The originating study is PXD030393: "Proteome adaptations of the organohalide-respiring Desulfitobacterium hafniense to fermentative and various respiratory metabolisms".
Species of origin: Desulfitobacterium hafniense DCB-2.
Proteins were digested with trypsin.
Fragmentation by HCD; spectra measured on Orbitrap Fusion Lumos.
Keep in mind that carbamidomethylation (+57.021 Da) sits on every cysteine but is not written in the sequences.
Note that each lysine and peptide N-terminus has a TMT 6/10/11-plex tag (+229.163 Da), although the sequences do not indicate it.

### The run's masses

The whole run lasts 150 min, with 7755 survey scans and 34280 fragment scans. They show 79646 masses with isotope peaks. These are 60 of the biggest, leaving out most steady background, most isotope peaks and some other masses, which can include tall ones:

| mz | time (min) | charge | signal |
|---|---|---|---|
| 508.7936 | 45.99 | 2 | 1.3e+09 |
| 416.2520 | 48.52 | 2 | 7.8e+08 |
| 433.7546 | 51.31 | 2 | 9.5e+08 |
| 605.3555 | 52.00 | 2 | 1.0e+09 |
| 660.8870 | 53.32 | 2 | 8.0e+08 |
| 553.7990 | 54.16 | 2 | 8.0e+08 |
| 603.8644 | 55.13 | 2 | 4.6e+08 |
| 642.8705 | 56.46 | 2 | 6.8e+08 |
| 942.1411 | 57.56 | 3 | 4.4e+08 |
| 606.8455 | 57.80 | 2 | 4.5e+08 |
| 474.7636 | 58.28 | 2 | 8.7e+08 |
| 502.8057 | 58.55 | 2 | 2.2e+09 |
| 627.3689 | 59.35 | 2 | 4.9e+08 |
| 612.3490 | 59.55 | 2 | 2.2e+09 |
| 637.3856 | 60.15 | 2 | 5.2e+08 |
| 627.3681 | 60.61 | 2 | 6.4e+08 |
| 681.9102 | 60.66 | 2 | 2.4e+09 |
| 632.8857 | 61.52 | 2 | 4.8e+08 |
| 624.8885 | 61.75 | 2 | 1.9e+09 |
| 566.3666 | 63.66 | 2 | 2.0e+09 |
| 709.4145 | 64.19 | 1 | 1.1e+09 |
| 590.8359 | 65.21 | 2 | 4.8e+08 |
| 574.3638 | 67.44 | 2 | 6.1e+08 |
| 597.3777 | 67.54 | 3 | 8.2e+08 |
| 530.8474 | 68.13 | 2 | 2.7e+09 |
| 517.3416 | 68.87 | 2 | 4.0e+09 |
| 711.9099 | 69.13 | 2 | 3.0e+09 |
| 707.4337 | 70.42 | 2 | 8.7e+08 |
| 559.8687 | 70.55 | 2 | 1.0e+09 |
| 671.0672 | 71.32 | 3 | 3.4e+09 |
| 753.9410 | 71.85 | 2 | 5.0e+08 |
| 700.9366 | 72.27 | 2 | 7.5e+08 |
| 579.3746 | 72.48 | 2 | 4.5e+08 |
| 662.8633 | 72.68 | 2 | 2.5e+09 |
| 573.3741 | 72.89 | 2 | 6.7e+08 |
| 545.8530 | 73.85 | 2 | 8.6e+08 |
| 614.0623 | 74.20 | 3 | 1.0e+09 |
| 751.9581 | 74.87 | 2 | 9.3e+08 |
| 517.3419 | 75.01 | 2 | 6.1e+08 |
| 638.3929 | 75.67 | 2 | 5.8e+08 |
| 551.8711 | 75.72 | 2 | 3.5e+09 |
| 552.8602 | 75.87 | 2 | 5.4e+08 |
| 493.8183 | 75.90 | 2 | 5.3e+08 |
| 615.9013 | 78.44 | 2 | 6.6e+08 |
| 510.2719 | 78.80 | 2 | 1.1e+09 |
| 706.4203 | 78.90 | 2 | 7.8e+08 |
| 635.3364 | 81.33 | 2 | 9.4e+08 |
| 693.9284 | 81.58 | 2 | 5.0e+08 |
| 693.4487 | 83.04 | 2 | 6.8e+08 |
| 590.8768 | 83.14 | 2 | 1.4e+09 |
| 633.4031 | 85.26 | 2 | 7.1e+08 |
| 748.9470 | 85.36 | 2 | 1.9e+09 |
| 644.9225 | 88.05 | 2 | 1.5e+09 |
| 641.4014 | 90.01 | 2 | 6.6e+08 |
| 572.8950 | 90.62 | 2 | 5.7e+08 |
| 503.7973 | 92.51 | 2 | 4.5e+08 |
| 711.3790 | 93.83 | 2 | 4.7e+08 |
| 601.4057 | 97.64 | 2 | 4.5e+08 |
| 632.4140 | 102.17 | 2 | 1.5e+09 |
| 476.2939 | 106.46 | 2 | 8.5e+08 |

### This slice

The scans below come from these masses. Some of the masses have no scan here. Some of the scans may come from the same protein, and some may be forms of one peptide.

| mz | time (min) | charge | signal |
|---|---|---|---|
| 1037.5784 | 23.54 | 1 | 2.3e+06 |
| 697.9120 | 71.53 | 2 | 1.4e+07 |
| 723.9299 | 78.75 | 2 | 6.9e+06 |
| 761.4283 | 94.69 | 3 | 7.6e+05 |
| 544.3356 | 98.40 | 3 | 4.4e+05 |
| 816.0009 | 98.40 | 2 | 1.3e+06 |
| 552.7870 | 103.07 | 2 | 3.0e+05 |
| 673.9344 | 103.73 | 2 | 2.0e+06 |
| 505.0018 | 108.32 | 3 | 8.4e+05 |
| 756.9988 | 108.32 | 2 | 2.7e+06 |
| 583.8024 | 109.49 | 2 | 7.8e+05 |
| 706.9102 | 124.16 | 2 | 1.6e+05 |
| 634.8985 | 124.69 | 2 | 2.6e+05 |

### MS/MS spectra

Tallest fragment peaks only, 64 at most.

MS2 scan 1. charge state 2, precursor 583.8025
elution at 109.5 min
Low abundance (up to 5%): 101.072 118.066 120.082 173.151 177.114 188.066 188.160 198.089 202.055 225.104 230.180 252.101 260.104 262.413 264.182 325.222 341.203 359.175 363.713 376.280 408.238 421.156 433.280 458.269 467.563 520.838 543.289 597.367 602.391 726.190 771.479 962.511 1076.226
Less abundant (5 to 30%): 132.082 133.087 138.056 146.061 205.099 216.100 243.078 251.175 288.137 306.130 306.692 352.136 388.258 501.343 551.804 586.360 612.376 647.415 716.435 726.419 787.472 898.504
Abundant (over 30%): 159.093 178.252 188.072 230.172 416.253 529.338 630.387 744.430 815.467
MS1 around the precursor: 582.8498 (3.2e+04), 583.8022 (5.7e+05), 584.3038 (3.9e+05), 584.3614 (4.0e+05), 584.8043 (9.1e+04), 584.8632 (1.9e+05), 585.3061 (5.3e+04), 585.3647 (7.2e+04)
Matches: {"WITNAM[Oxidation]W": "99%"}
Fragment annotation:
- b(4)+, 744.43
- b(5)+, 815.47
- b(1)+, 416.25
- cleaved tag, 230.17
- b(2)+, 529.34
- imm(W), 159.09
- b(3)+, 630.39
- a(5)+, 787.47
- a(4)+, 716.44
- y(2)-CH4SO+, 288.14
- b(3)-H2O+, 612.38
- b(4)-H2O+, 726.42
- a(1)+, 388.26
- y(1)+, 205.10
- a(2)+, 501.34
- y(2)+, 352.14
- b(6)-CH4SO+, 898.50
- TN internal, 216.10
- parent-CH4SO++, 551.80
- TN-H2O internal, 198.09
- y(3)-CH4SO+, 359.18
- b(6)+, 962.51
- a(3)+, 602.39

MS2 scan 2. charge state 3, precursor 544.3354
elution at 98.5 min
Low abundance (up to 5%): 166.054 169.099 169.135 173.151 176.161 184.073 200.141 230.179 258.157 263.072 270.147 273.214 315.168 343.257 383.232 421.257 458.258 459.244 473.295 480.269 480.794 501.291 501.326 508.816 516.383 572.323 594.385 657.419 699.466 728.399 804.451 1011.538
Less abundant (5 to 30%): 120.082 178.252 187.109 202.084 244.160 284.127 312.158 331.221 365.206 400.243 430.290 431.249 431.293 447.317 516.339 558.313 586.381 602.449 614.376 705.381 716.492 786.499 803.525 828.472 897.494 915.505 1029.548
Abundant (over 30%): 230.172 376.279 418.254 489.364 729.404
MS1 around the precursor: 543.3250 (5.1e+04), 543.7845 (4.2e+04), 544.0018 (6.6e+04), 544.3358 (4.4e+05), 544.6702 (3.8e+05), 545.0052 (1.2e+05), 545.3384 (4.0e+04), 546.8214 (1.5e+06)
Matches: {"TSPVDVSNLLK": "99%"}
Fragment annotation:
- b(5)+, 729.40
- y(1)+, 376.28
- y(2)+, 489.36
- cleaved tag, 230.17
- b(2)+, 418.25
- b(4)+, 614.38
- y(3)+, 602.45
- b(8)+, 1029.55
- b(7)-H2O+, 897.49
- b(6)+, 828.47
- VS internal, 187.11
- y(4)+, 716.49
- a(4)+, 586.38
- PVD internal, 312.16
- y(5)+, 803.53
- b(1)+, 331.22
- SN internal, 202.08
- b(7)+, 915.51
- b(2)-H2O+, 400.24
- y(5)-NH3+, 786.50
- y(4)-NH3+, 699.47
- VS-H2O internal, 169.10
- SNL internal, 315.17
- b(8)-H2O+, 1011.54
- SN-H2O internal, 184.07

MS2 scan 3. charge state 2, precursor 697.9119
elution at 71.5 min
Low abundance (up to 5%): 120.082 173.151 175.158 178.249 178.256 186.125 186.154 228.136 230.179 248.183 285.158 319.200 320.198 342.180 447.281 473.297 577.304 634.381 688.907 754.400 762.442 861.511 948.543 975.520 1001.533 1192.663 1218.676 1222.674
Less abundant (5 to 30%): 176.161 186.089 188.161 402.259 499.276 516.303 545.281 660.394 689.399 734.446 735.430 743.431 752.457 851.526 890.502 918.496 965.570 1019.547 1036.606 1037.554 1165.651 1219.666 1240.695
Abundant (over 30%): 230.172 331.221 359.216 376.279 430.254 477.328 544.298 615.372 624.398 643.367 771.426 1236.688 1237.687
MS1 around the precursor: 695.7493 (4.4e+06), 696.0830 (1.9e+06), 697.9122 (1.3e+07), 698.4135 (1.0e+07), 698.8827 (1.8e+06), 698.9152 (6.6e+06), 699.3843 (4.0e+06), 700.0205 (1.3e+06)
Matches: {"EANVQFTK": "99%"}
Fragment annotation:
- cleaved tag, 230.17
- b(3)+, 544.30
- b(1)+, 359.22
- b(5)+, 771.43
- b(4)+, 643.37
- y(1)+, 376.28
- y(3)+, 624.40
- a(1)+, 331.22
- b(2)+, 430.25
- a(4)+, 615.37
- y(2)+, 477.33
- y(4)+, 752.46
- a(3)+, 516.30
- b(6)+, 918.50
- y(7)+, 1036.61
- y(5)+, 851.53
- a(2)+, 402.26
- a(5)+, 743.43
- y(6)+, 965.57
- y(4)-NH3+, 735.43
- a(6)+, 890.50
- parent-NH3++, 689.40
- b(7)+, 1019.55
- AN internal, 186.09
- y(4)-H2O+, 734.45
- ANV internal, 285.16
- parent-H2O++, 688.91
- b(5)-NH3+, 754.40
- VQ internal, 228.14
- NVQ internal, 342.18
- b(7)-H2O+, 1001.53
- y(6)-NH3+, 948.54
- imm(F), 120.08

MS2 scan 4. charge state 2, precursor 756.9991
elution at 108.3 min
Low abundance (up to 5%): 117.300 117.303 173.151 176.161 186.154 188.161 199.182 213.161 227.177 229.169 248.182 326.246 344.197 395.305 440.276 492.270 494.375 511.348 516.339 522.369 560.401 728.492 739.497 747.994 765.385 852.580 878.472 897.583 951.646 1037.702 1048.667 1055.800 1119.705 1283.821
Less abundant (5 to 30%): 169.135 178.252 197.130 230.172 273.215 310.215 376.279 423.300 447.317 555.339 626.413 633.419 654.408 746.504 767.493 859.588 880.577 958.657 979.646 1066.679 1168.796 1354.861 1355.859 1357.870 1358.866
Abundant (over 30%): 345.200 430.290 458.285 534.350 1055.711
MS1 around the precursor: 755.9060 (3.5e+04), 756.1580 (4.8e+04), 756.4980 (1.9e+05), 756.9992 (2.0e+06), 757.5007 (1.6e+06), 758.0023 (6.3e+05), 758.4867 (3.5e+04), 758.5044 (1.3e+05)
Matches: {"DIPVLLVSAK": "99%"}
Fragment annotation:
- b(1)+, 345.20
- y(8)+, 1055.71
- b(2)+, 458.29
- y(3)+, 534.35
- cleaved tag, 230.17
- b(4)+, 654.41
- y(4)+, 633.42
- b(5)+, 767.49
- y(6)+, 859.59
- y(5)+, 746.50
- b(6)+, 880.58
- IPV internal, 310.22
- y(1)+, 376.28
- y(2)+, 447.32
- IPVL internal, 423.30
- b(3)+, 555.34
- PV internal, 197.13
- b(7)+, 979.65
- a(4)+, 626.41
- PV-CO internal, 169.14
- y(9)+, 1168.80
- y(7)+, 958.66
- b(8)+, 1066.68
- a(5)+, 739.50
- PVLLV internal, 522.37
- LL internal, 227.18
- b(8)-H2O+, 1048.67
- y(8)-H2O+, 1037.70
- b(9)-H2O+, 1119.71
- parent-H2O++, 747.99
- a(6)+, 852.58
- a(7)+, 951.65
- y(3)-H2O+, 516.34
- y(5)-H2O+, 728.49
- VL internal, 213.16
- b(2)-H2O+, 440.28
- LL-CO internal, 199.18
- VLL internal, 326.25

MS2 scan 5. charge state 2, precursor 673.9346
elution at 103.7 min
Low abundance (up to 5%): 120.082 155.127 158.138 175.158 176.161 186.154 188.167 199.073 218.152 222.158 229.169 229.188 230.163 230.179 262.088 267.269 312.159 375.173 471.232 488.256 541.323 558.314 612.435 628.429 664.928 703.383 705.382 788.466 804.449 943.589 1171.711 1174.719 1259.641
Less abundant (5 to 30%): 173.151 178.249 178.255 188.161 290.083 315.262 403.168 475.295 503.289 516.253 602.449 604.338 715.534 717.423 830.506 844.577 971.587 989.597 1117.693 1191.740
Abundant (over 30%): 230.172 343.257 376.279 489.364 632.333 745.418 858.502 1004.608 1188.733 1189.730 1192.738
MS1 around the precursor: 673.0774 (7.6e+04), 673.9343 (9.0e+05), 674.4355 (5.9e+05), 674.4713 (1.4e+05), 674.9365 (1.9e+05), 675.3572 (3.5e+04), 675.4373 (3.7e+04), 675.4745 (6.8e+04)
Matches: {"LCELLIK": "99%"}
Fragment annotation:
- cleaved tag, 230.17
- b(5)+, 858.50
- b(4)+, 745.42
- y(1)+, 376.28
- b(3)+, 632.33
- y(2)+, 489.36
- b(1)+, 343.26
- y(6)+, 1004.61
- b(6)+, 971.59
- y(3)+, 602.45
- a(3)+, 604.34
- a(1)+, 315.26
- b(2)+, 503.29
- y(4)+, 715.53
- CEL internal, 403.17
- a(4)+, 717.42
- y(5)+, 844.58
- CE internal, 290.08
- a(5)+, 830.51
- CELL internal, 516.25
- a(2)+, 475.30
- a(6)+, 943.59
- CE-CO internal, 262.09
- parent-H2O++, 664.93

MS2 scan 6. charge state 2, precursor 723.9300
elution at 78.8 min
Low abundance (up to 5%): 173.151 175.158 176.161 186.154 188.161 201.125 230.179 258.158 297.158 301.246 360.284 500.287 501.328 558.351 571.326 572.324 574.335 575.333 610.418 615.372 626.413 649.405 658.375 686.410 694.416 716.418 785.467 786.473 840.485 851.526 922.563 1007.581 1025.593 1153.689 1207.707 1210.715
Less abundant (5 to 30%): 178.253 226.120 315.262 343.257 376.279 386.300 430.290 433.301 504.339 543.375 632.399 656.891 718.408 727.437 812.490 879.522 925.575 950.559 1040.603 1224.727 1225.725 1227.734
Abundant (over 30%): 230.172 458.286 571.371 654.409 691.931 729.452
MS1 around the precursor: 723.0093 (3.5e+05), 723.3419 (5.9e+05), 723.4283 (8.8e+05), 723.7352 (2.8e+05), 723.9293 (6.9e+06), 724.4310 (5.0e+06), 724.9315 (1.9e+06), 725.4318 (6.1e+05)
Matches: {"IDLM[Oxidation]PQAGK": "99%"}
Fragment annotation:
- b(2)+, 458.29
- y(5)+, 729.45
- parent-CH4SO++, 691.93
- cleaved tag, 230.17
- b(3)+, 571.37
- b(4)-CH4SO+, 654.41
- a(1)+, 315.26
- y(6)-CH4SO+, 812.49
- y(3)+, 504.34
- y(2)+, 433.30
- a(3)+, 543.38
- y(8)-CH4SO+, 1040.60
- b(1)+, 343.26
- y(7)-CH4SO+, 925.58
- a(2)+, 430.29
- y(1)+, 376.28
- b(6)-CH4SO+, 879.52
- b(4)+, 718.41
- y(4)+, 632.40
- PQ internal, 226.12
- b(7)-CH4SO+, 950.56
- y(4)-NH3+, 615.37
- PQA internal, 297.16
- b(8)-CH4SO+, 1007.58

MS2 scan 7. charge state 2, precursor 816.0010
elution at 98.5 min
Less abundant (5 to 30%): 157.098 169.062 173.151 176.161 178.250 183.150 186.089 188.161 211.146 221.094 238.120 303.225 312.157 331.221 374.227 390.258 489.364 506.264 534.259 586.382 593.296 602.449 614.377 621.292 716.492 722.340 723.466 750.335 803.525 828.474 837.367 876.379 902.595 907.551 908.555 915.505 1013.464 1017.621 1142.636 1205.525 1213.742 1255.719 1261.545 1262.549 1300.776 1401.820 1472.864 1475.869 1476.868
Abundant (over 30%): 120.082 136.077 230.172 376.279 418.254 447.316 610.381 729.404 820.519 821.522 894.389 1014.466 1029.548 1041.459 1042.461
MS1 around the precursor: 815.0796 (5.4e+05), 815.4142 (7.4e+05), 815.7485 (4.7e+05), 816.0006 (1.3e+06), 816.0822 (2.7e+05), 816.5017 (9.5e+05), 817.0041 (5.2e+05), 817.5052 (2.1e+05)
Same neutral mass as scan 2, in a different charge state and at about the same time. Recurring here: that scan's b(6)+, b(7)+, b(8)+, y(1)+, y(2)+, y(3)+, y(4)+ and y(5)+.
Matches: {"TSPVDVSNLLK": "99%"}
Fragment annotation:
- cleaved tag, 230.17
- y(1)+, 376.28
- b(5)+, 729.40
- b(2)+, 418.25
- b(8)+, 1029.55
- y(6)+, 902.60
- y(5)+, 803.53
- y(2)+, 489.36
- y(9)+, 1213.74
- b(1)+, 331.22
- b(9)+, 1142.64
- y(7)+, 1017.62
- y(3)+, 602.45
- y(10)+, 1300.78
- a(1)+, 303.23
- PVD internal, 312.16
- b(6)+, 828.47
- y(4)+, 716.49
- b(10)+, 1255.72
- b(7)+, 915.51
- b(4)+, 614.38
- a(4)+, 586.38
- a(2)+, 390.26

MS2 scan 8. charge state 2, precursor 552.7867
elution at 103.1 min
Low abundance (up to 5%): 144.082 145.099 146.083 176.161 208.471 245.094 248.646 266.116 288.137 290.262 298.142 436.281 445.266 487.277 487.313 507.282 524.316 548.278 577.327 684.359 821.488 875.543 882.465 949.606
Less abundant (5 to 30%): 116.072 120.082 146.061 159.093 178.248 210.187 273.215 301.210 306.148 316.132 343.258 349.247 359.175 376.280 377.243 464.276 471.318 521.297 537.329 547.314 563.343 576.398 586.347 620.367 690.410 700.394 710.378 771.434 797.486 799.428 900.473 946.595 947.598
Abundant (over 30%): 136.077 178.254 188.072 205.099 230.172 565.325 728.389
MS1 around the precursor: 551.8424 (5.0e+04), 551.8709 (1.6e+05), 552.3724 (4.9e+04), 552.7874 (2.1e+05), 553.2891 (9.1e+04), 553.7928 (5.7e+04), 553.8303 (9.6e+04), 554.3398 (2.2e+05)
Matches: {"FSTYATW": "99%"}
Fragment annotation:
- cleaved tag, 230.17
- b(3)+, 565.33
- b(4)+, 728.39
- y(1)+, 205.10
- imm(Y), 136.08
- b(5)+, 799.43
- a(4)+, 700.39
- b(1)+, 377.24
- b(3)-H2O+, 547.31
- b(2)+, 464.28
- y(2)+, 306.15
- a(3)+, 537.33
- imm(W), 159.09
- imm(F), 120.08
- a(5)+, 771.43
- y(3)-H2O+, 359.18
- a(1)+, 349.25
- b(6)+, 900.47
- b(4)-H2O+, 710.38
- a(2)+, 436.28
- b(6)-H2O+, 882.47
- y(2)-H2O+, 288.14

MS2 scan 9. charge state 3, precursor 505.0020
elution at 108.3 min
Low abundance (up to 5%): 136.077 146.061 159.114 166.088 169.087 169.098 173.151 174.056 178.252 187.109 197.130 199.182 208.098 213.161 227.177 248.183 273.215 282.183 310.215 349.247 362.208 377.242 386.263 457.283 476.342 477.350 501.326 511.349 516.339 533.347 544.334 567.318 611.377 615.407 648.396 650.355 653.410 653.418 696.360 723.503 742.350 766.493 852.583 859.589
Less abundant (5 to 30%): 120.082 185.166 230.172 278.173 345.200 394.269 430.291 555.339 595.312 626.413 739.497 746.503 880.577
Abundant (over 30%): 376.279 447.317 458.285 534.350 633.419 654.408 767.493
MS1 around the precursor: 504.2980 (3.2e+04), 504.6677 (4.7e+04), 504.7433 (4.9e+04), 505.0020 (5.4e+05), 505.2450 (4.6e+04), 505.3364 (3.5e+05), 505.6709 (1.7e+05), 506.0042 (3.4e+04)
The same neutral mass as scan 4, at another charge and at about the same time. Shared peaks include that scan's b(5)+, b(6)+, y(1)+, y(2)+, y(3)+, y(4)+, y(5)+ and y(6)+.
Matches: {"DIPVLLVSAK": "99%"}
Fragment annotation:
- b(4)+, 654.41
- y(3)+, 534.35
- b(5)+, 767.49
- b(2)+, 458.29
- y(4)+, 633.42
- y(1)+, 376.28
- y(2)+, 447.32
- b(1)+, 345.20
- cleaved tag, 230.17
- b(3)+, 555.34
- a(4)+, 626.41
- b(6)+, 880.58
- a(5)+, 739.50
- y(5)+, 746.50
- VL-CO internal, 185.17
- y(3)-H2O+, 516.34
- LL-CO internal, 199.18
- VS-CO internal, 159.11
- VS internal, 187.11
- LL internal, 227.18
- y(4)-H2O+, 615.41
- VL internal, 213.16
- a(6)+, 852.58
- y(6)+, 859.59
- PV internal, 197.13
- IPV internal, 310.22
- VS-H2O internal, 169.10

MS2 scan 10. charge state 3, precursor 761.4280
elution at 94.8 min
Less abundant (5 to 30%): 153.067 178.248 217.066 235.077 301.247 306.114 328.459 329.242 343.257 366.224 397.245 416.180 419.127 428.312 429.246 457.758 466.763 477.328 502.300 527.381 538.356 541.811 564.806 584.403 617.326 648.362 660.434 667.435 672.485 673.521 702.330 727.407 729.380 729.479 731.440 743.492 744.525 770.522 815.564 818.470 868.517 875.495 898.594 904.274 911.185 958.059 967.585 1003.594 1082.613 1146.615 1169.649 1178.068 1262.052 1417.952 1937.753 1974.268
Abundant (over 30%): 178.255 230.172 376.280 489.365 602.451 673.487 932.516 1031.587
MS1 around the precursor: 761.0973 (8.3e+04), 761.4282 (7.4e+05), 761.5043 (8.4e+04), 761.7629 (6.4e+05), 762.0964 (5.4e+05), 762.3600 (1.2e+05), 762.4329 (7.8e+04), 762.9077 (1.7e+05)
Matches: {"VVVGM[Oxidation]SGGVDSSM[Oxidation]AAALLK": "99%"}
Fragment annotation:
- y(1)+, 376.28
- cleaved tag, 230.17
- y(2)+, 489.37
- y(4)+, 673.49
- b(8)+, 932.52
- y(3)+, 602.45
- b(9)+, 1031.59
- y(5)+, 744.53
- b(2)+, 428.31
- b(4)+, 584.40
- b(3)+, 527.38
- b(7)+, 875.50
- b(10)+, 1146.62
- b(8)-CH4SO+, 868.52
- b(1)+, 329.24
- b(5)+, 731.44
- b(10)-CH4SO+, 1082.61
- y(6)+, 815.56
- M[Oxidation]S internal, 235.08
- b(6)+, 818.47
- b(11)-CH4SO+, 1169.65
- a(1)+, 301.25
- a(9)+, 1003.59
- b(9)-CH4SO+, 967.59
- M[Oxidation]S-H2O internal, 217.07
- SM[Oxidation]A internal, 306.11

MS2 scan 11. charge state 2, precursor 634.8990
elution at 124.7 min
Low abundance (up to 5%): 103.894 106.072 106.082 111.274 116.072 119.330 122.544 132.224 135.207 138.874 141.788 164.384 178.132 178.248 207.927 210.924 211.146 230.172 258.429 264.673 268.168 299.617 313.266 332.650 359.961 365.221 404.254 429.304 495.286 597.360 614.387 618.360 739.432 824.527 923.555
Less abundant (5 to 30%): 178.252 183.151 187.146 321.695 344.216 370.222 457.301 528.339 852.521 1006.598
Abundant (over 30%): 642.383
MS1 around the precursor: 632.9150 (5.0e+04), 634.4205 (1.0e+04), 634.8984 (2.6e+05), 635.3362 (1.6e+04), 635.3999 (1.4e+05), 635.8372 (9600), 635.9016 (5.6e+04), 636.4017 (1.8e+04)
Matches: {"NLANPLATIL": "99%"}
Fragment annotation:
- b(4)+, 642.38
- b(3)+, 528.34
- b(2)+, 457.30
- b(1)+, 344.22
- PL-CO internal, 183.15
- b(6)+, 852.52
- b(8)-H2O+, 1006.60
- b(7)+, 923.56
- PL internal, 211.15
- cleaved tag, 230.17
- a(4)+, 614.39
- a(6)+, 824.53
- a(2)+, 429.30
- b(5)+, 739.43

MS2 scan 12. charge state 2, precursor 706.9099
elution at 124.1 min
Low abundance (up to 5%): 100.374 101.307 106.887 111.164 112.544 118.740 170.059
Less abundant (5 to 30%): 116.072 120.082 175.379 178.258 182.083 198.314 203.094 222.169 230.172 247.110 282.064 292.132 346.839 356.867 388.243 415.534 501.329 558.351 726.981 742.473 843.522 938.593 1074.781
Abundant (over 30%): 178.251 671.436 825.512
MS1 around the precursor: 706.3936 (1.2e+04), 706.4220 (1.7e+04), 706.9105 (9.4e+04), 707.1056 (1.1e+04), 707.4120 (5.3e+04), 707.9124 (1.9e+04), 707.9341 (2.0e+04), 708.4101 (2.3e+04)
Matches: {"SAIGLATIFQY": "99%"}
Fragment annotation:
- b(7)-H2O+, 825.51
- b(5)+, 671.44
- b(6)+, 742.47
- b(7)+, 843.52
- imm(F), 120.08
- b(4)+, 558.35
- y(2)-H2O+, 292.13
- b(3)+, 501.33
- cleaved tag, 230.17
- b(8)-H2O+, 938.59
- b(2)+, 388.24
- y(1)+, 182.08

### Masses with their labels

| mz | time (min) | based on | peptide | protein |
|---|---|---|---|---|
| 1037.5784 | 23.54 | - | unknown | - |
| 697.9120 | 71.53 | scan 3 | EANVQFTK | UvrB/UvrC protein (B8G1T1) |
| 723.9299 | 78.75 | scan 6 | IDLM[Oxidation]PQAGK | ATP-dependent endonuclease of the OLD family-like protein (B8FVQ2) |
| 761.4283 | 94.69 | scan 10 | VVVGM[Oxidation]SGGVDSSM[Oxidation]AAALLK | mnmA |
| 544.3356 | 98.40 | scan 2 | TSPVDVSNLLK | dinG |
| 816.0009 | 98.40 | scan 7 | TSPVDVSNLLK | dinG |
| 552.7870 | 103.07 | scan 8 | FSTYATW | sigA |
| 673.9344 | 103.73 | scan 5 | LCELLIK | ATP-dependent endonuclease of the OLD family-like protein (B8FVQ2) |
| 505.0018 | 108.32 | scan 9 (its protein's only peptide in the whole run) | DIPVLLVSAK | Stage 0 sporulation protein A homolog (B8FYL8) (rests on one peptide) |
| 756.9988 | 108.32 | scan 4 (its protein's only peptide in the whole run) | DIPVLLVSAK | Stage 0 sporulation protein A homolog (B8FYL8) (rests on one peptide) |
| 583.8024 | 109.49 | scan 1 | WITNAM[Oxidation]W | ATP-dependent endonuclease of the OLD family-like protein (B8FVQ2) |
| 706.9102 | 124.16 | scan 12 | SAIGLATIFQY | Polyprenyl synthetase (B8G2N2) |
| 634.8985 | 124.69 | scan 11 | NLANPLATIL | leuB |

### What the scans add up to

- Scans 1, 5 and 6: 3 peptides of ATP-dependent endonuclease of the OLD family-like protein (Dhaf_4449, B8FVQ2). These scans cover residues 3-9, 221-229 and 456-462 of its 564 residues.